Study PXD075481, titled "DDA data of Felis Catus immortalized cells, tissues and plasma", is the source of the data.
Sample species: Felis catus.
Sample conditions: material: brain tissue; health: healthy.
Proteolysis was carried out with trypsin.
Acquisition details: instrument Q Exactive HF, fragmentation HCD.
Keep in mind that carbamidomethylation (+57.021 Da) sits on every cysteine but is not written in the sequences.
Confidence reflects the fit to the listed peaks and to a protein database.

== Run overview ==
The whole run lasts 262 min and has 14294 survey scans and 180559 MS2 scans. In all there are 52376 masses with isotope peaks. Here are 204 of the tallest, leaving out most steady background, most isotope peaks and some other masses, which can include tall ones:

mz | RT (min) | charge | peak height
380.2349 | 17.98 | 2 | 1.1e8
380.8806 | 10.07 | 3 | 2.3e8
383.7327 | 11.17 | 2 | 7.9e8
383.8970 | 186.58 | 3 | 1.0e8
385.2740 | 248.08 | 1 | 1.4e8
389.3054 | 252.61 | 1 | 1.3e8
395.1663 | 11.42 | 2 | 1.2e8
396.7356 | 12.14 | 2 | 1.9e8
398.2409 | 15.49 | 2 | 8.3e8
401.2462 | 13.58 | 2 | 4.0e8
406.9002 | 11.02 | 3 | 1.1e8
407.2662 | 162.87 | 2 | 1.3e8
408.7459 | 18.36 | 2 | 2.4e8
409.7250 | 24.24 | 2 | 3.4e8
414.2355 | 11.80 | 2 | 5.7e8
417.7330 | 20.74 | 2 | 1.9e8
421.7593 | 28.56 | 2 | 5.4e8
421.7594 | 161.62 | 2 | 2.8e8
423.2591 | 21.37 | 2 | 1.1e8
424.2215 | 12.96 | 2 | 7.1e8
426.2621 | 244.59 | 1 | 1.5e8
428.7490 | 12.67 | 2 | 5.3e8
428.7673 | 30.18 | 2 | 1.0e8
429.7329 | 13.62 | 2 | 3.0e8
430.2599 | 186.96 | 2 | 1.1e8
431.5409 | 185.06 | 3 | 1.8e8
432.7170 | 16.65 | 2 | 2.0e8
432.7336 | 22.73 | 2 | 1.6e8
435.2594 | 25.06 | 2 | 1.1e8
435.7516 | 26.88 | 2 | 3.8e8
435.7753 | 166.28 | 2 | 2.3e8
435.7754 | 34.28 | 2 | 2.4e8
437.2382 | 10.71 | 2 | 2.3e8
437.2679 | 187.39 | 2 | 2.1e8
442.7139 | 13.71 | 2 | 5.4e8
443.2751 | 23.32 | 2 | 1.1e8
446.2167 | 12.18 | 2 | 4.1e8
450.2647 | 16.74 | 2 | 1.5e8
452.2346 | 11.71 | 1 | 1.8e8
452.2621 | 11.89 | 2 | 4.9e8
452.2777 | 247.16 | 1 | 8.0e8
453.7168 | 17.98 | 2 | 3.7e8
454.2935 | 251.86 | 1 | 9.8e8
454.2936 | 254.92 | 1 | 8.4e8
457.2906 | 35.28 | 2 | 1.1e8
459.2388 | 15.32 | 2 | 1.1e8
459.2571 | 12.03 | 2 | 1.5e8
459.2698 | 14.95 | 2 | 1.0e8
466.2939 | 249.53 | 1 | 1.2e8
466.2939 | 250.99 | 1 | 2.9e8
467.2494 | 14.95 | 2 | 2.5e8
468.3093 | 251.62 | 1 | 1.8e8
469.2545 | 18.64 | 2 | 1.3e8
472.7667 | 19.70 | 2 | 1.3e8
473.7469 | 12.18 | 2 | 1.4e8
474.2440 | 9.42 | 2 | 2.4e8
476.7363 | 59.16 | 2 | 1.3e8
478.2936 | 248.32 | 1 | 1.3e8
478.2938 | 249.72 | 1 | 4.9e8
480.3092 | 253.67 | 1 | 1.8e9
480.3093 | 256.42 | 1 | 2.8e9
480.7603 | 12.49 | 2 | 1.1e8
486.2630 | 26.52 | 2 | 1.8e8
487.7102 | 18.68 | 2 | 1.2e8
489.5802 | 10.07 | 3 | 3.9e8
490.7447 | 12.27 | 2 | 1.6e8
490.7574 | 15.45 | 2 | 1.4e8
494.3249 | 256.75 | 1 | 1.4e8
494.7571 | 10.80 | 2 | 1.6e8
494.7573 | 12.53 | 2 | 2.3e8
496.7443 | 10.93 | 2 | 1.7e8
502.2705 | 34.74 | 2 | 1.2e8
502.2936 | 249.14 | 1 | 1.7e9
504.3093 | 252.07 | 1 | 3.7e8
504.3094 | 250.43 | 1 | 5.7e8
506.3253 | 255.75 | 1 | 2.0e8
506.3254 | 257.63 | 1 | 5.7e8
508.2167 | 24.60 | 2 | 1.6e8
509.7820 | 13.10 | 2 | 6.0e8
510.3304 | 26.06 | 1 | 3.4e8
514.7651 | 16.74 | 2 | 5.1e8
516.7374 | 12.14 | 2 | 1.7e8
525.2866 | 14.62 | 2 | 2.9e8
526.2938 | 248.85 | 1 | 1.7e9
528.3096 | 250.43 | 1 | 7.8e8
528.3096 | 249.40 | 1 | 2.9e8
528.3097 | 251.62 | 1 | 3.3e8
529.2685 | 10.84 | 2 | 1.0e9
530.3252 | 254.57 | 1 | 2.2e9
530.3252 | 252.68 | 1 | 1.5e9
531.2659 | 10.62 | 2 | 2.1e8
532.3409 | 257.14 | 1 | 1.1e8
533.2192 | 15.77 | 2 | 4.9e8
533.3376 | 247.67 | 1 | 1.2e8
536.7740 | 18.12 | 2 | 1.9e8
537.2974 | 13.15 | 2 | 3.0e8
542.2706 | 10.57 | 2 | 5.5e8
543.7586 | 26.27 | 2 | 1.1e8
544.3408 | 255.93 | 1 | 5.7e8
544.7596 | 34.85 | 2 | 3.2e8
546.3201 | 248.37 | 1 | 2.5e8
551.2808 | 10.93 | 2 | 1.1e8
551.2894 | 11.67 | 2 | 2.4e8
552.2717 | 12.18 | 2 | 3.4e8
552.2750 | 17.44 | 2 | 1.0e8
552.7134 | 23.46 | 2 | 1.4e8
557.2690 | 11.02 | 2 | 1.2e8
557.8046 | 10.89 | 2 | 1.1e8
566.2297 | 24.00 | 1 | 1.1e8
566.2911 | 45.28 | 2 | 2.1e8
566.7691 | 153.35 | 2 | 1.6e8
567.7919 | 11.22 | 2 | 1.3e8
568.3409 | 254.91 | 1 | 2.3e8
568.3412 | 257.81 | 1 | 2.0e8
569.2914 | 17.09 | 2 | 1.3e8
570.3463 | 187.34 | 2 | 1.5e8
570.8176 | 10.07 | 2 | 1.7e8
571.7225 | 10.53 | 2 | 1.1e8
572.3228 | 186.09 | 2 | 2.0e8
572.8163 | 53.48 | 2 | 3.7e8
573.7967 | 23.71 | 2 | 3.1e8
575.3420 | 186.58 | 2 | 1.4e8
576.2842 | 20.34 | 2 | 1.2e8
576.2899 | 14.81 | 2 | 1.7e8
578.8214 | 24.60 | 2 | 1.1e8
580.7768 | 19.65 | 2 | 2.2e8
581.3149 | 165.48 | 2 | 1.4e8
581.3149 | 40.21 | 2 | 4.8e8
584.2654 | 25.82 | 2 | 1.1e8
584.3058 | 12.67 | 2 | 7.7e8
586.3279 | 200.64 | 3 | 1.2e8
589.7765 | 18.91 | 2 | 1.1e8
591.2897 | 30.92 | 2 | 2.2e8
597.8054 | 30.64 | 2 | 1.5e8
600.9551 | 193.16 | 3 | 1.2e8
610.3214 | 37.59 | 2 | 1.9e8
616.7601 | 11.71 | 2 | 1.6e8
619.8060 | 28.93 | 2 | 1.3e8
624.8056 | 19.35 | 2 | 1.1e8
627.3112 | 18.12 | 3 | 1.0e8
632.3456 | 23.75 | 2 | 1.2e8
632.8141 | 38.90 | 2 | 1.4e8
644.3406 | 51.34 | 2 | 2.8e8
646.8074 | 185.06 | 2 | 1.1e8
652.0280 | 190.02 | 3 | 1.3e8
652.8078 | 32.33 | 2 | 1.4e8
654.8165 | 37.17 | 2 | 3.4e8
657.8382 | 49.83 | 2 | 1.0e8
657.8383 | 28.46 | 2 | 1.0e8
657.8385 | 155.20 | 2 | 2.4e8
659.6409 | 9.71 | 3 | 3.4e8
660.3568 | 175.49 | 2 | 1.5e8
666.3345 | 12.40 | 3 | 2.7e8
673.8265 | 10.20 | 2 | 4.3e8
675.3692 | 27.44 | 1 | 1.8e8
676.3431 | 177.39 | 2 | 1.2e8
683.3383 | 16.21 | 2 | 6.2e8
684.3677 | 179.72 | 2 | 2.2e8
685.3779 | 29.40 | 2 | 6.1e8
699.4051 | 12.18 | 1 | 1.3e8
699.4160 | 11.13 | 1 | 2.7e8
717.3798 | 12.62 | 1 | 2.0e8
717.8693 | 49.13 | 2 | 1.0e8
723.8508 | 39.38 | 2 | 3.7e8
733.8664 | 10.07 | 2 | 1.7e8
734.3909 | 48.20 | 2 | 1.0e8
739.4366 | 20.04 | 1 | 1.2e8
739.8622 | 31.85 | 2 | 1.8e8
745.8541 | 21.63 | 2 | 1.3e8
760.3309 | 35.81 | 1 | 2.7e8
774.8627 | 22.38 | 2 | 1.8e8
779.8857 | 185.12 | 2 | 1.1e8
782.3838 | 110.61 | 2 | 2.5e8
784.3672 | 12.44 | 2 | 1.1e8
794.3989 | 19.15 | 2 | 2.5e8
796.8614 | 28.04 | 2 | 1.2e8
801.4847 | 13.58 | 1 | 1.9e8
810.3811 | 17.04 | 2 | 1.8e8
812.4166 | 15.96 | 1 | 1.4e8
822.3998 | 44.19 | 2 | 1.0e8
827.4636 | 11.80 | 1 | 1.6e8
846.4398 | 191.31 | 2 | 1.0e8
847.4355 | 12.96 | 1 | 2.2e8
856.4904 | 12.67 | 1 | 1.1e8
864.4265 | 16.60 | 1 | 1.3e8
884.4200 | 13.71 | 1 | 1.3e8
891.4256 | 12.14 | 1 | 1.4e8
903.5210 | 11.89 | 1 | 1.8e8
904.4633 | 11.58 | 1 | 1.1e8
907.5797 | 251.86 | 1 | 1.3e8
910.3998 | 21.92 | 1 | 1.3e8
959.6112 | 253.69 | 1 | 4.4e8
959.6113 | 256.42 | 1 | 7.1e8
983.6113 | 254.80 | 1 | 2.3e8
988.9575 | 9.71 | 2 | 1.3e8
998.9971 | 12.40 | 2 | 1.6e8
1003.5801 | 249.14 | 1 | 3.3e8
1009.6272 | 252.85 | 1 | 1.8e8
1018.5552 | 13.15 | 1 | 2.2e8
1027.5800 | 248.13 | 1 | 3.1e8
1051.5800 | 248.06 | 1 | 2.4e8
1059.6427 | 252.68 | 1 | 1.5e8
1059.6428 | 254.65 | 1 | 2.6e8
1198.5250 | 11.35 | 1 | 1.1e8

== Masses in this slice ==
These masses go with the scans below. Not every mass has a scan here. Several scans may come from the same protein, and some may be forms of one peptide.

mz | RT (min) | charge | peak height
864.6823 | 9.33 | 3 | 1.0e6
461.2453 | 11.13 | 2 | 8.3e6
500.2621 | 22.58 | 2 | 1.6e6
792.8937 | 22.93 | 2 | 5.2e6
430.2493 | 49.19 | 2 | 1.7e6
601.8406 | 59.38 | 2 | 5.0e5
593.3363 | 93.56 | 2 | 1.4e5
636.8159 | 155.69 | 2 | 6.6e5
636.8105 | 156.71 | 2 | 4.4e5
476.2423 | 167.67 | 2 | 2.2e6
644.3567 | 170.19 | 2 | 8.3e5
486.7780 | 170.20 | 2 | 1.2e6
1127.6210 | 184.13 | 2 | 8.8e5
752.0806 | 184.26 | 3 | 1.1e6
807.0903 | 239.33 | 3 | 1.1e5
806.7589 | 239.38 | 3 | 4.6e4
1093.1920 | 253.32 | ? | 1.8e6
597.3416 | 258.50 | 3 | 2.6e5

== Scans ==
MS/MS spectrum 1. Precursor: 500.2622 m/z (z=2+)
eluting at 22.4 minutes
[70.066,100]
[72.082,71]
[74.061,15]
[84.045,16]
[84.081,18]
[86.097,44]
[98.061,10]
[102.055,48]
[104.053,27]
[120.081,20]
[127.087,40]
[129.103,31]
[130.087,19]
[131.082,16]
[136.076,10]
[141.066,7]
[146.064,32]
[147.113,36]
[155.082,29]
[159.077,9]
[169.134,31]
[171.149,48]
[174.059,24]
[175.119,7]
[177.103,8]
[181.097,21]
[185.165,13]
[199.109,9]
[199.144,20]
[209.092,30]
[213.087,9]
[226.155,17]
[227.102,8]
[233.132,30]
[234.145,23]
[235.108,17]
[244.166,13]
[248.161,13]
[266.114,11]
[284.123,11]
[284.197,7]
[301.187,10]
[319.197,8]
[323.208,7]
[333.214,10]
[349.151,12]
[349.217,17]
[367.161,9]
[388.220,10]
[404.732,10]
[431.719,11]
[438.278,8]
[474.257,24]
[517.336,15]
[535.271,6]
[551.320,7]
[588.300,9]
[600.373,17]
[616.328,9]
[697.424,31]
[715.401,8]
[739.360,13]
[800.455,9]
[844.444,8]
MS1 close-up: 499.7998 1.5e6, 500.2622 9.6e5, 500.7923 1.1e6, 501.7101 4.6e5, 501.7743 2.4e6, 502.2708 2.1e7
Labelled peaks:
70.07 → imm P
72.08 → imm V
84.05 → imm E-18
84.08 → imm K-17
86.10 → imm L/I
102.06 → imm E
127.09 → a2
129.10 → y1-18
130.09 → y1-17
147.11 → y1
155.08 → b2
226.16 → y2-18
244.17 → y2
266.11 → b3-18
284.12 → b3
301.19 → y3
388.22 → y4
616.33 → y6
715.40 → y7
844.44 → y8
Candidates, best first:
  GPEVDISGPK at M+1 90%
  [Acetyl]-MEPPKVEK 5%
Another sequence also explains some of the peaks.
Protein: AHNAK nucleoprotein (AHNAK, A0ABI8ARF9)

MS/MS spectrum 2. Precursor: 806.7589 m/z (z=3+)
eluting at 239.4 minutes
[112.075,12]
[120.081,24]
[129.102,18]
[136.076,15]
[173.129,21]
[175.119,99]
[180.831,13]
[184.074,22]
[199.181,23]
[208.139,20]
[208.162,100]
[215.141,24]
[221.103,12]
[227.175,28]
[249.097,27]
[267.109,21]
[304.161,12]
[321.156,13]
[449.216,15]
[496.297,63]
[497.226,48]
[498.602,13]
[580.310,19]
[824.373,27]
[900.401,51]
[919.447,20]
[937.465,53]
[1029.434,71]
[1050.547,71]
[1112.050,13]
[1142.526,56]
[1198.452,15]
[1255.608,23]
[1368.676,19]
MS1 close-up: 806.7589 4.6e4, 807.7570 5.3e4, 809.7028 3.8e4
Labelled peaks:
175.12 → y1
199.18 → internal-LI-28
227.18 → internal-LI
249.10 → b2-18
267.11 → b2
449.22 → b4-18
496.30 → y4
580.31 → b5
824.37 → b7
900.40 → y7
919.45 → b8-18
937.47 → b8
1029.43 → y8
1050.55 → b9
1142.53 → y9
1255.61 → y10
Candidates, best first:
  EHSLIEDLILLLEECDAHIR 99%
Protein: [histone H3]-lysine(4) N-trimethyltransferase (SMYD3, A0ABI7WG99)

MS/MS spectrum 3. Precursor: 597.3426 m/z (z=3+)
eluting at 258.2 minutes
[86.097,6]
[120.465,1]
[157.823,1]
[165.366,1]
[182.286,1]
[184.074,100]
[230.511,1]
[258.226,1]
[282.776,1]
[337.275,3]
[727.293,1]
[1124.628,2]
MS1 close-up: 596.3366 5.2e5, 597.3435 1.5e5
Labelled peaks: none made
Candidates, best first: unassigned

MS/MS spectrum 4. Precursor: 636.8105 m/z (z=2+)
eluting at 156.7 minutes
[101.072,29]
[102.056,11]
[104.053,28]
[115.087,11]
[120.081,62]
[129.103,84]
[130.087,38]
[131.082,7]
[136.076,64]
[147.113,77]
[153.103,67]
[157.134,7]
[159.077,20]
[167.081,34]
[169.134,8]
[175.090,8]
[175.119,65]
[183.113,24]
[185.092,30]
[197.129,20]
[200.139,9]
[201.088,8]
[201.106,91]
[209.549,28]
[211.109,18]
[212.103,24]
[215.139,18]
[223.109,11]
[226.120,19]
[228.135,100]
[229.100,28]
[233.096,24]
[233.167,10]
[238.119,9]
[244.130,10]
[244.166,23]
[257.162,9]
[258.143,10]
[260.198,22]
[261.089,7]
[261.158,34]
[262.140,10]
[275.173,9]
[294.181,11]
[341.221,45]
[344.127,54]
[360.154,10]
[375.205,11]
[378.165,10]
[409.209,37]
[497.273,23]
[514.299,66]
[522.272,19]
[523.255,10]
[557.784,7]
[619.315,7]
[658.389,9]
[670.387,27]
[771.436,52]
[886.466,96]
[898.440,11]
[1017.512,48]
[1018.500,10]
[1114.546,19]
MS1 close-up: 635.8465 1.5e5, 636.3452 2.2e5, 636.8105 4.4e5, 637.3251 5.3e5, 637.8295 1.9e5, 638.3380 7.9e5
Labelled peaks:
102.06 → imm E
104.05 → imm M
131.08 → a2
159.08 → b2
175.12 → y1
228.14 → a3
238.12 → b3-18
258.14 → internal-TGV
344.13 → internal-PMD
497.27 → y4-17
514.30 → y4
557.78 → y10^2+
670.39 → y6
771.44 → y7
886.47 → y8
1017.51 → y9
1114.55 → y10
Candidates, best first:
  GTPMDTGVPLER 99%
Protein: pyruvate carboxylase (PC, A0ABI8ASF2)

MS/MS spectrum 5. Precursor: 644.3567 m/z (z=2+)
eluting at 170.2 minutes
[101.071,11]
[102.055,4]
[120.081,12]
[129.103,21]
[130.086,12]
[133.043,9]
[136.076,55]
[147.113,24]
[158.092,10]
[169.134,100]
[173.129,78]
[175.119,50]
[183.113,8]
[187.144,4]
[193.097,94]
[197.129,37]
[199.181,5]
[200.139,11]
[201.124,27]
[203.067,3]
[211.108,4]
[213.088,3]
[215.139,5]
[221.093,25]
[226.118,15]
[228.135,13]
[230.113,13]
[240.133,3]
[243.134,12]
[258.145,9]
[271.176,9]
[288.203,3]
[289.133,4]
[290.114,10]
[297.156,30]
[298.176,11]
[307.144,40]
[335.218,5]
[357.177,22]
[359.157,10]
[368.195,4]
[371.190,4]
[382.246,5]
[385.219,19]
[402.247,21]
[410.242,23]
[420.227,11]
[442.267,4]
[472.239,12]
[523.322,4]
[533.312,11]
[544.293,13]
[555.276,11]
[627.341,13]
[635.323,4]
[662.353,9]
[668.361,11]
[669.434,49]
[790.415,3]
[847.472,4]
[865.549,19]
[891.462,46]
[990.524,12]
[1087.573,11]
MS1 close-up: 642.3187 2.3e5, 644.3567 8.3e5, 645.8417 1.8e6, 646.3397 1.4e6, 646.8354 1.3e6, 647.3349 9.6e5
Labelled peaks:
101.07 → imm Q
102.06 → imm E
129.10 → y1-18
130.09 → y1-17
133.04 → imm C(cam)
147.11 → y1
173.13 → a2
183.11 → b2-18
201.12 → b2
289.13 → y2-18
290.11 → y2-17
298.18 → b3
307.14 → y2
359.16 → internal-TQE
371.19 → internal-QEL
420.23 → y3
472.24 → internal-TQEL
533.31 → y4
544.29 → y9^2+
555.28 → internal-PVTQE
662.35 → y5
668.36 → internal-PVTQEL
790.42 → y6
891.46 → y7
990.52 → y8
1087.57 → y9
Candidates, best first:
  SIPVTQELICK 99%
Protein: Inositol 1,4,5-trisphosphate receptor (ITPR1, A0ABI7W0Q8)

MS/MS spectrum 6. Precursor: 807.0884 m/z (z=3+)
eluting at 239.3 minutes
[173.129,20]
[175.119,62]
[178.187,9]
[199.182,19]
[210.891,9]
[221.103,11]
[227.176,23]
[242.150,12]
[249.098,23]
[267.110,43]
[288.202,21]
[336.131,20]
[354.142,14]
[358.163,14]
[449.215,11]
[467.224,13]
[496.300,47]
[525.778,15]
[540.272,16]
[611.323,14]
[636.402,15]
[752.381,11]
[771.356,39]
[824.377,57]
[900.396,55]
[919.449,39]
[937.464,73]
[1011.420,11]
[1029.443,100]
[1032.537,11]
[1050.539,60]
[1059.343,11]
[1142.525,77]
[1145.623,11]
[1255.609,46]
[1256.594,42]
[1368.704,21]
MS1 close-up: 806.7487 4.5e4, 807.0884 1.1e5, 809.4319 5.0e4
Labelled peaks:
175.12 → y1
199.18 → internal-LI-28
227.18 → internal-LI
249.10 → b2-18
267.11 → b2
288.20 → y2
336.13 → b3-18
354.14 → b3
358.16 → internal-IED
449.22 → b4-18
467.22 → b4
496.30 → y4
525.78 → b9^2+
611.32 → y5
771.36 → y6
824.38 → b7
900.40 → y7
919.45 → b8-18
937.46 → b8
1011.42 → y8-18
1029.44 → y8
1032.54 → b9-18
1050.54 → b9
1142.53 → y9
1145.62 → b10-18
1255.61 → y10
1368.70 → y11
Candidates, best first:
  EHSLIEDLILLLEECDAHIR at M+1 99%
Protein: [histone H3]-lysine(4) N-trimethyltransferase (SMYD3, A0ABI7WG99)

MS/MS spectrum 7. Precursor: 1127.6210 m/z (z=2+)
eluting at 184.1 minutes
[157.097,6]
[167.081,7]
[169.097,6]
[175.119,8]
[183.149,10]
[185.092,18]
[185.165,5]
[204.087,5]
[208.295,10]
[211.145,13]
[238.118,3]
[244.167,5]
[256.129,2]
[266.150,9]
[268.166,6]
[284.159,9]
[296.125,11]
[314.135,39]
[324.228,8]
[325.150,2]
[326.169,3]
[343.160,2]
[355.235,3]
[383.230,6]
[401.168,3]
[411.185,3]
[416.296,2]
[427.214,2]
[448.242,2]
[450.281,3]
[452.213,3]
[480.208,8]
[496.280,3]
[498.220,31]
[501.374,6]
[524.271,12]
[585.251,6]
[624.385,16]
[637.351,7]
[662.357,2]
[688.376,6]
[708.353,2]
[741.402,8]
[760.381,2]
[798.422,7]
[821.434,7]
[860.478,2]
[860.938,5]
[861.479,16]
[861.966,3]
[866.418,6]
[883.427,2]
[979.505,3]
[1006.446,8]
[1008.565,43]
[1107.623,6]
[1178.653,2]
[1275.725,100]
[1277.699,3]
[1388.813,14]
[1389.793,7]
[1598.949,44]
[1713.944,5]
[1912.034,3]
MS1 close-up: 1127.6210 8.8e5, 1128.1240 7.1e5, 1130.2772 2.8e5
Labelled peaks:
157.10 → internal-SP-28
167.08 → internal-SP-18
169.10 → internal-PA
175.12 → y1
183.15 → internal-PI-28
185.09 → internal-SP
211.15 → internal-PI
238.12 → b3-18
256.13 → b3
266.15 → internal-PPA
268.17 → internal-PAV
296.13 → internal-PTD-18
314.14 → internal-PTD
324.23 → internal-PII
325.15 → b4-18
326.17 → internal-DPI
343.16 → b4
401.17 → internal-SPTD
411.19 → internal-PTDP
427.21 → internal-TDPI
498.22 → internal-PSPTD
524.27 → internal-PTDPI
637.35 → internal-PTDPII
741.40 → y7
798.42 → y8
866.42 → b9
979.51 → b10
1008.57 → y10
1107.62 → y11
1178.65 → y12
1275.73 → y13
1388.81 → y14
1598.95 → y16
1713.94 → y17
1912.03 → y19
Candidates, best first:
  ASPSPTDPIIPAVPIGPPPAGFR 99%
Protein: pyruvate carboxylase (PC, A0ABI8ASF2)

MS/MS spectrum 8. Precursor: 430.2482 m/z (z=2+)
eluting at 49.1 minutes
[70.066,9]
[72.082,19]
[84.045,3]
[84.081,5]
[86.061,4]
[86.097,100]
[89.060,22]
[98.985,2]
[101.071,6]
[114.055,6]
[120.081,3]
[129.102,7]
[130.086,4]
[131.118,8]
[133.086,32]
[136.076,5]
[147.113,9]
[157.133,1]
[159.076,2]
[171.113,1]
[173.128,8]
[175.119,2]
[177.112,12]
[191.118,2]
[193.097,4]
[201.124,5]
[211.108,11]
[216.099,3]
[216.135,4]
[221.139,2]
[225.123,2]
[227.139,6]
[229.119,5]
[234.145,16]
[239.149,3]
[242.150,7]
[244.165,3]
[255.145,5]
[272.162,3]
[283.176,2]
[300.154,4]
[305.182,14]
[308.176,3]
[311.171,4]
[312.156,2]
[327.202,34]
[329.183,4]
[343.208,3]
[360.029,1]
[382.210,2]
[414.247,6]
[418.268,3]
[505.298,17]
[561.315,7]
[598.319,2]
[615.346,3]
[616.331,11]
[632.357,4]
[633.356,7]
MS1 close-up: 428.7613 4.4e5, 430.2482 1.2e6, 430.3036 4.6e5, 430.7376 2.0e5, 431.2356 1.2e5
Labelled peaks:
84.05 → imm Q-17
84.08 → imm K-17
86.06 → a1
86.10 → imm L/I
101.07 → imm Q
114.06 → b1
129.10 → y1-18
130.09 → y1-17
147.11 → y1
159.08 → internal-AS
201.12 → y4-17^2+
216.10 → internal-QS
216.14 → y2-18
227.14 → b2
234.15 → y2
242.15 → internal-LQ
272.16 → internal-SLA
305.18 → y3
308.18 → y6-18^2+
311.17 → internal-LQS-18
327.20 → a3
329.18 → internal-LQS
418.27 → y4
505.30 → y5
615.35 → y6-18
616.33 → y6-17
633.36 → y6
Candidates, best first:
  [Acetyl]-ALQSLASK 99%
Protein: Major facilitator superfamily (MFS) profile domain-containing protein (SLC16A2, A0ABI7WRP7)

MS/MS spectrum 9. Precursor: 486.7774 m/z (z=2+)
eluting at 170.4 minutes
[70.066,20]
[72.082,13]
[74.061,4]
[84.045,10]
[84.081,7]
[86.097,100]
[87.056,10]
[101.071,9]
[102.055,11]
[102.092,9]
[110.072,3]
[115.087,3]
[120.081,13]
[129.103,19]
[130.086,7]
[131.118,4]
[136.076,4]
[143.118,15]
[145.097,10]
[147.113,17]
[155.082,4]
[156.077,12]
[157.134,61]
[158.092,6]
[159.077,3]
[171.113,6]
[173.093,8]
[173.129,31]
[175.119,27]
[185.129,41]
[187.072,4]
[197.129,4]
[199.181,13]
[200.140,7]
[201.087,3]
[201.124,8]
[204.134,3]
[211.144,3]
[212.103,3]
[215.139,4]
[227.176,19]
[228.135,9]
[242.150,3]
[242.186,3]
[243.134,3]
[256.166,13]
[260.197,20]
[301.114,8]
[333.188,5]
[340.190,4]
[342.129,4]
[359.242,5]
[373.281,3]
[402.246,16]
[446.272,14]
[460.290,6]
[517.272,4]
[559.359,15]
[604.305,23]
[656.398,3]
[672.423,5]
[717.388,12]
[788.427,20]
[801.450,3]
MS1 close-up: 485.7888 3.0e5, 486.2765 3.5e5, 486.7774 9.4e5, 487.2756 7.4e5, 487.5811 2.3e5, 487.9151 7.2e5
Labelled peaks:
86.10 → imm L/I
87.06 → imm N
157.13 → a2
158.09 → y1-17
173.13 → internal-IS-28
175.12 → y1
185.13 → b2
200.14 → internal-LN-28
201.12 → internal-IS
228.14 → internal-LN
256.17 → b3
402.25 → y3
517.27 → y4
604.31 → y5
717.39 → y6
788.43 → y7
Candidates, best first:
  ALAISDLNR 99%
Protein: pyruvate carboxylase (PC, A0ABI8ASF2)

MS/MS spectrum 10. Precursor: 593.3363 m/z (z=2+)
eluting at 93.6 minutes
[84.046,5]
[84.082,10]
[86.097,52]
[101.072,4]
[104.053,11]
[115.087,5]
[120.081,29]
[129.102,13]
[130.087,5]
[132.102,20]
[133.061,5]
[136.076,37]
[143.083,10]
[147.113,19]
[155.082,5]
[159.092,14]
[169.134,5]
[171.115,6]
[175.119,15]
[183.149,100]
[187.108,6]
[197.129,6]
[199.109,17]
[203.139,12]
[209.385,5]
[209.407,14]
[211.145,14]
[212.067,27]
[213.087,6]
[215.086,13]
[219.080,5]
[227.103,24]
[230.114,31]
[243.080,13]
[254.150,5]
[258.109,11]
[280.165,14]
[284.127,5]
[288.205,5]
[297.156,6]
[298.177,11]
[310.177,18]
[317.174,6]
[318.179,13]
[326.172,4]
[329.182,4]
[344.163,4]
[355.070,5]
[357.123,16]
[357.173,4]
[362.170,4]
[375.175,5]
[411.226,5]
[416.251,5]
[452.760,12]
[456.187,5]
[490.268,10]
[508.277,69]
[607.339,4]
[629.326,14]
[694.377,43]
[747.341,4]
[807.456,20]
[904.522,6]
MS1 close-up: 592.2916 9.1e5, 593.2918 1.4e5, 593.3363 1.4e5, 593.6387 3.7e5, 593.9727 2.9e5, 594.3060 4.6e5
Labelled peaks:
84.05 → a1
84.08 → imm K-17
86.10 → imm L/I
101.07 → imm Q
129.10 → y1-18
130.09 → y1-17
136.08 → imm Y
147.11 → y1
155.08 → a2
254.15 → a3
280.17 → internal-PIS-18
298.18 → internal-PIS
310.18 → y2
362.17 → b4-17
411.23 → y3
452.76 → y8^2+
490.27 → y4-18
508.28 → y4
607.34 → y5
694.38 → y6
807.46 → y7
904.52 → y8
Candidates, best first:
  [Gln->pyro-Glu]-QAVPISVPTYK 99%
Protein: Sorting nexin 27 (SNX27, A0ABI7Z9V8)

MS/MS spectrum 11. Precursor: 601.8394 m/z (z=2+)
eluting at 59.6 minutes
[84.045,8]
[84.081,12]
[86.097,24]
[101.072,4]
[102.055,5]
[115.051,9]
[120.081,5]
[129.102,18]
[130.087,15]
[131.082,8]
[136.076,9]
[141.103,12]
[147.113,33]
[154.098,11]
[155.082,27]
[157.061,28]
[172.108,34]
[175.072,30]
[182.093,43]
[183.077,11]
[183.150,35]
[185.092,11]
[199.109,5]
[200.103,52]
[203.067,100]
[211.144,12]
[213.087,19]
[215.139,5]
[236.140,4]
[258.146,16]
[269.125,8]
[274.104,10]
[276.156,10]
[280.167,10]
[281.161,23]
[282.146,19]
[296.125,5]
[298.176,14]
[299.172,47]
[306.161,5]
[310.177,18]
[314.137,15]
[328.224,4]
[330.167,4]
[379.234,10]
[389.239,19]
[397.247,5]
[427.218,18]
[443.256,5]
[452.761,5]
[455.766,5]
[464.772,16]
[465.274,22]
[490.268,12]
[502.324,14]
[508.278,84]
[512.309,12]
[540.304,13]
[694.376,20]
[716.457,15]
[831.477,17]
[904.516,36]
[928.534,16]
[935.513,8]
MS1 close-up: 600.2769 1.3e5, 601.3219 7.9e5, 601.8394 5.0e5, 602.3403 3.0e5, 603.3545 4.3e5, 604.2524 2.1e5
Compared with scan 10, this peptide measures about 17.01 Da heavier. Recurring here: that scan's y1, y2, y4, y6, y8 and y8^2+.
Labelled peaks:
84.05 → imm Q-17
84.08 → imm K-17
86.10 → imm L/I
101.07 → a1
129.10 → y1-18
130.09 → y1-17
136.08 → imm Y
147.11 → y1
172.11 → a2
182.09 → b2-18
183.08 → b2-17
183.15 → internal-PI-28
199.11 → internal-PT
200.10 → b2
211.14 → internal-PI
280.17 → internal-PIS-18
281.16 → b3-18
282.15 → b3-17
298.18 → internal-PIS
299.17 → b3
310.18 → y2
397.25 → internal-VPIS
452.76 → y8^2+
490.27 → y4-18
508.28 → y4
694.38 → y6
904.52 → y8
Candidates, best first:
  QAVPISVPTYK 99%
Protein: Sorting nexin 27 (SNX27, A0ABI7Z9V8)
Apparently also in the isolation window: SDAPDTLLLEK, charge 2, m/z 601.32; its peaks: b2 203.07, b3 274.10, y2 276.16, y3 389.24, y4 502.32, y6 716.46, y8 928.53

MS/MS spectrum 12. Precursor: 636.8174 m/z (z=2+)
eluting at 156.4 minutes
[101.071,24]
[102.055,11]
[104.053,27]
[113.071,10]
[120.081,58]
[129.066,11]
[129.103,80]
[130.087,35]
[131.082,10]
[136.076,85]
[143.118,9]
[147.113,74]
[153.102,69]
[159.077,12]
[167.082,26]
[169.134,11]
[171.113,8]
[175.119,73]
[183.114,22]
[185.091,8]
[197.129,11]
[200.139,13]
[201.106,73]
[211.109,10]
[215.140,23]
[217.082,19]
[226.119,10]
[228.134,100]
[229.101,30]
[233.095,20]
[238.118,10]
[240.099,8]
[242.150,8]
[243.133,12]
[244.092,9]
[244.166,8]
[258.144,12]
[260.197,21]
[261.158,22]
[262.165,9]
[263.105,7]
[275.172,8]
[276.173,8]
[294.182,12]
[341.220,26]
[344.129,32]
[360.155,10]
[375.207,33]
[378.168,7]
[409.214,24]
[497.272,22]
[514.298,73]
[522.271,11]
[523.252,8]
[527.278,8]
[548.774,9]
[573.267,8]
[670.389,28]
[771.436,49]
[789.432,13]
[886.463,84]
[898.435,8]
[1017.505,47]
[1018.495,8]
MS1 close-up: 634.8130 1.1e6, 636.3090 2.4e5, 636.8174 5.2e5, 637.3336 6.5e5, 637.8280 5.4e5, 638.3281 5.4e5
The same precursor as scan 4 and at about the same time. Shared peaks include that scan's b2, y1, y4, y6, y7, y8 and y9.
Labelled peaks:
102.06 → imm E
104.05 → imm M
131.08 → a2
159.08 → b2
175.12 → y1
228.13 → a3
238.12 → b3-18
258.14 → internal-TGV
344.13 → internal-PMD
497.27 → y4-17
514.30 → y4
548.77 → y10-18^2+
670.39 → y6
771.44 → y7
886.46 → y8
1017.51 → y9
Candidates, best first:
  GTPMDTGVPLER 99%
Protein: pyruvate carboxylase (PC, A0ABI8ASF2)

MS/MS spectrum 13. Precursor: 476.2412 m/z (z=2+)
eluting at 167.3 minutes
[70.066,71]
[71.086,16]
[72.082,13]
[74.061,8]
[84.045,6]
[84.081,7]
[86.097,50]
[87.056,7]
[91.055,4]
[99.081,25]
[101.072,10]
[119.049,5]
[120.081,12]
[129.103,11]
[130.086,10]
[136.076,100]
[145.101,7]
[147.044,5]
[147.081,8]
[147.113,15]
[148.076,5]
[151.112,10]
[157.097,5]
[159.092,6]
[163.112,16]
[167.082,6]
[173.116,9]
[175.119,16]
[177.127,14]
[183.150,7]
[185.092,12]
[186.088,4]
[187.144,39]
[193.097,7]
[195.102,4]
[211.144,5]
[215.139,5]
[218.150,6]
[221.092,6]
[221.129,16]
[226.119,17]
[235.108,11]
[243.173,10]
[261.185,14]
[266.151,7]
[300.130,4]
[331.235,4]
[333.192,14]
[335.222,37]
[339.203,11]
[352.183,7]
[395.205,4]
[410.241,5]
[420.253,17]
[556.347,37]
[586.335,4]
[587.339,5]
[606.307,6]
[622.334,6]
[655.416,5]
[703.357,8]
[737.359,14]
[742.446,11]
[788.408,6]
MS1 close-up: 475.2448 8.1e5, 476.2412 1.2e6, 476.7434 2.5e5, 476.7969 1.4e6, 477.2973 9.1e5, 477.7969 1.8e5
Labelled peaks:
72.08 → imm V
84.08 → imm K-17
87.06 → imm N
129.10 → y1-18
130.09 → y1-17
136.08 → imm Y
147.11 → y1
159.09 → imm W
193.10 → a2
221.09 → b2
300.13 → internal-NAN
333.19 → y2
788.41 → y7
Candidates, best first:
  YGNANVWK 98%
Protein: Serine/threonine-protein phosphatase (PPP2CA, A0ABI7Y092)
Apparently also in the isolation window: LPSVPQIAK, charge 2, m/z 476.80; its peaks: b2 211.14, y2 218.15, y3 331.24, y5 556.35, y6 655.42, y7 742.45

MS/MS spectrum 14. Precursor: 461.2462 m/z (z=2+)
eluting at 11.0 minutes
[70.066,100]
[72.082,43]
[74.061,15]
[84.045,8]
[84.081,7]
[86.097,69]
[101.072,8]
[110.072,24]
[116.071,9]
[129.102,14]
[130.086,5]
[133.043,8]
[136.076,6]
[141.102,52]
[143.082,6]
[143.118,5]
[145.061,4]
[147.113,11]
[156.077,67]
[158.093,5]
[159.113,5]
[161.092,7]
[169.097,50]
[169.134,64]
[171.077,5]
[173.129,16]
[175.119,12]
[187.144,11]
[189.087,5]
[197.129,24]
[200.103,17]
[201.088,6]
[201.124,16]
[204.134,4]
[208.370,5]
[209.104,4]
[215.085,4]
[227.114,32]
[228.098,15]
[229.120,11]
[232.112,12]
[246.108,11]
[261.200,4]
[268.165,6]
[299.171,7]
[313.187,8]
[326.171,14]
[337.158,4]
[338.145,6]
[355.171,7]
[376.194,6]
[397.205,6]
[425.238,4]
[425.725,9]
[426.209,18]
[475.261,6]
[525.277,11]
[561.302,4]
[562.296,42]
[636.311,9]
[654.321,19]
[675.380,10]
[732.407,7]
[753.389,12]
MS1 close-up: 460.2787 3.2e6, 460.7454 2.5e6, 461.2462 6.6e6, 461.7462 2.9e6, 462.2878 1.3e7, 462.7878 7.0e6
Labelled peaks:
70.07 → imm P
72.08 → imm V
84.05 → imm E-18
101.07 → imm Q
110.07 → imm H
141.10 → a2
156.08 → y1
169.10 → b2
169.13 → internal-PV-28
197.13 → internal-PV
200.10 → internal-AQ
201.12 → internal-VE-28
209.10 → y2-18
227.11 → y2
229.12 → internal-VE
268.17 → b3
299.17 → internal-VAQ
326.17 → internal-PVE
338.15 → y3-17
355.17 → y3
397.21 → b4
425.24 → internal-PVEV
425.73 → y8^2+
426.21 → y4
525.28 → y5
636.31 → y6-18
654.32 → y6
753.39 → y7
Candidates, best first:
  APVEVAQAH 99%
Protein: Pyridoxal phosphate homeostasis protein (PLPBP, A0ABI7ZY91)
Apparently also in the isolation window: SGTISVNSR, charge 2, m/z 460.75; its peaks: b2 145.06, y1 175.12, b3 246.11, y3 376.19, y4 475.26, y5 562.30, y6 675.38

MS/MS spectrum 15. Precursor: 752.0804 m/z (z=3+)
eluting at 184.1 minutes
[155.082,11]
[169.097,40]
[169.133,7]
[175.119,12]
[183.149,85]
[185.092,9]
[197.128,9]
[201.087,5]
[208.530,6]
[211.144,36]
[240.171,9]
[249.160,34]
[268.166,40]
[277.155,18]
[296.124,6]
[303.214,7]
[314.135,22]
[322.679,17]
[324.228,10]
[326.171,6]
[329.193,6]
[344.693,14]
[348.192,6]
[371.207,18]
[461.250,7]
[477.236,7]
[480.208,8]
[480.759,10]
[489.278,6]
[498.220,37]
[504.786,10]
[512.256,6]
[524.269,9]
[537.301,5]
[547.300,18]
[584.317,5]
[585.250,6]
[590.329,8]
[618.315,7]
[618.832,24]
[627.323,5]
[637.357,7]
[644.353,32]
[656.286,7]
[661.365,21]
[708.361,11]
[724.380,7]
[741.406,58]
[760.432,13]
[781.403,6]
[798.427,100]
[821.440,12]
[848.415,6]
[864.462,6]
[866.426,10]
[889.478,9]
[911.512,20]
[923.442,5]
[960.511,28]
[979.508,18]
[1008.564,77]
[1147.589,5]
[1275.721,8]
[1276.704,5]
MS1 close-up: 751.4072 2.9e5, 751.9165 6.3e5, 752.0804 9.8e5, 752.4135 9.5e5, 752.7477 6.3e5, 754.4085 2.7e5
The same neutral mass as scan 7, in a different charge state and at about the same time. Recurring here: that scan's b9, b10, y1, y7, y8, y10 and y13.
Labelled peaks:
155.08 → internal-GP
169.10 → internal-PA
169.13 → internal-VP-28
175.12 → y1
183.15 → internal-PI-28
185.09 → internal-SP
197.13 → internal-VP
211.14 → internal-PI
268.17 → internal-PAV
296.12 → internal-PTD-18
314.14 → internal-PTD
322.68 → y6^2+
324.23 → internal-PII
326.17 → internal-DPI
371.21 → y7^2+
498.22 → internal-PSPTD
504.79 → y10^2+
524.27 → internal-PTDPI
547.30 → y5
627.32 → y6-17
637.36 → internal-PTDPII
644.35 → y6
656.29 → b7
724.38 → y7-17
741.41 → y7
781.40 → y8-17
798.43 → y8
848.42 → b9-18
866.43 → b9
911.51 → y9
979.51 → b10
1008.56 → y10
1275.72 → y13
Candidates, best first:
  ASPSPTDPIIPAVPIGPPPAGFR 99%
Protein: pyruvate carboxylase (PC, A0ABI8ASF2)

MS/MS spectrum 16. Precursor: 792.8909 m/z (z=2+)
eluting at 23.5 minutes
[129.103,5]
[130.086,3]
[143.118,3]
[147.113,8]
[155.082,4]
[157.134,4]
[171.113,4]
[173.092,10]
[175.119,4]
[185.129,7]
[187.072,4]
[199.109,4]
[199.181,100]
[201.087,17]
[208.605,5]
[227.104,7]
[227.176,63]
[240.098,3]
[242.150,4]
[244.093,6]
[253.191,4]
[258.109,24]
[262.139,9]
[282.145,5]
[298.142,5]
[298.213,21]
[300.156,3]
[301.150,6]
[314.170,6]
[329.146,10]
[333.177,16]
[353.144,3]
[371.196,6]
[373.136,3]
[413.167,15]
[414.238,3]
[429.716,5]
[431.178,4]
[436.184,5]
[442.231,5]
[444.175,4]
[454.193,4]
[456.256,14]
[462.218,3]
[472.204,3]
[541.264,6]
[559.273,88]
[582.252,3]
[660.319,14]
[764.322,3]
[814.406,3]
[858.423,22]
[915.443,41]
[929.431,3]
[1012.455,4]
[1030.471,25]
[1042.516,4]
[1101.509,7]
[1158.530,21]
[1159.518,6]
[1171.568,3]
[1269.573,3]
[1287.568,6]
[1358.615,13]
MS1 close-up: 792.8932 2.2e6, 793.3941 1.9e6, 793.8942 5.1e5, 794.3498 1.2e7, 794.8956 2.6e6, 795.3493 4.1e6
Labelled peaks:
143.12 → a2
171.11 → b2
175.12 → y1
456.26 → y4
814.41 → y7
929.43 → y8
1042.52 → y9
1171.57 → y10
Candidates, best first:
  VADQELDQETPPSR 90%
Protein: IF rod domain-containing protein (NES, A0ABI7WPZ5)

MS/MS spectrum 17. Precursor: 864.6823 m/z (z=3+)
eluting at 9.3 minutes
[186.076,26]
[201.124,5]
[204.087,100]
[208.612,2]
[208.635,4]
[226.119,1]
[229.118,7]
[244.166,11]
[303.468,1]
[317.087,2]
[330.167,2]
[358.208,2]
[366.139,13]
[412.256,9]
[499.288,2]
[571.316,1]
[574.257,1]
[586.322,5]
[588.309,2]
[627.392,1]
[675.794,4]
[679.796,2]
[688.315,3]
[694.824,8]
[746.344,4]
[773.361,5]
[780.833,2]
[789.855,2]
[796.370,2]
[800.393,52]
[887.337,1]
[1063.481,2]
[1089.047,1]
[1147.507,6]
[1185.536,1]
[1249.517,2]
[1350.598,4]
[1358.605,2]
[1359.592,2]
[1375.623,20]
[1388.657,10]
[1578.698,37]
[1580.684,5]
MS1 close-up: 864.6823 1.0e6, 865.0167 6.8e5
Labelled peaks:
186.08 → HexNAc-H2O oxonium
201.12 → a2
204.09 → HexNAc oxonium
229.12 → b2
244.17 → y2
330.17 → b3
366.14 → HexHexNAc oxonium
412.26 → y4
499.29 → y5
574.26 → y11^2+
586.32 → y6
688.32 → Y0^2+
789.86 → Y1^2+
1147.51 → y11
1375.62 → Y0
1578.70 → Y1
Candidates, best first:
  VETGEN[Glycan:HexNAc2Hex5]CSSPAPK 90%
Protein: Inositol 1,4,5-trisphosphate receptor (ITPR1, A0ABI7W0Q8)

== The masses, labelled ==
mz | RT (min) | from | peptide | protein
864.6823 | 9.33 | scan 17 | VETGEN[Glycan:HexNAc2Hex5]CSSPAPK | ITPR1
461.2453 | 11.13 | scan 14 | APVEVAQAH | PLPBP
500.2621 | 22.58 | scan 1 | GPEVDISGPK at M+1 | AHNAK
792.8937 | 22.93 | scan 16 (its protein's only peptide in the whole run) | VADQELDQETPPSR | NES (rests on one peptide)
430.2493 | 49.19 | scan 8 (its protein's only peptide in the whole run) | [Acetyl]-ALQSLASK | SLC16A2 (rests on one peptide)
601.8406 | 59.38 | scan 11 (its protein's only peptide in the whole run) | QAVPISVPTYK | SNX27 (rests on one peptide)
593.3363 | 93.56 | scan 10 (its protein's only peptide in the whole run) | [Gln->pyro-Glu]-QAVPISVPTYK | SNX27 (rests on one peptide)
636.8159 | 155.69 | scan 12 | GTPMDTGVPLER | pyruvate carboxylase (A0ABI8ASF2)
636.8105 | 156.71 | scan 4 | GTPMDTGVPLER | pyruvate carboxylase (A0ABI8ASF2)
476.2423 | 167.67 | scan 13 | YGNANVWK | PPP2CA
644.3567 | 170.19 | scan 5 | SIPVTQELICK | ITPR1
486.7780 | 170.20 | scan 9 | ALAISDLNR | pyruvate carboxylase (A0ABI8ASF2)
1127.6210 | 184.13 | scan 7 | ASPSPTDPIIPAVPIGPPPAGFR | pyruvate carboxylase (A0ABI8ASF2)
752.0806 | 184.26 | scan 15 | ASPSPTDPIIPAVPIGPPPAGFR | pyruvate carboxylase (A0ABI8ASF2)
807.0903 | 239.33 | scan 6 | EHSLIEDLILLLEECDAHIR at M+1 | SMYD3
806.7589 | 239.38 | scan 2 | EHSLIEDLILLLEECDAHIR | SMYD3
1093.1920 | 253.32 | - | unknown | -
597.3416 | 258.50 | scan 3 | unknown | -

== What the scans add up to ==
- Scans 4, 7, 9, 12 and 15: 3 peptides of pyruvate carboxylase (PC, A0ABI8ASF2). These scans cover residues 585-607, 884-895 and 1127-1135 of its 1243 residues.
- Scans 5 and 17: 2 peptides of Inositol 1,4,5-trisphosphate receptor (ITPR1, A0ABI7W0Q8). These scans cover residues 644-654 and 2498-2510 of its 2757 residues.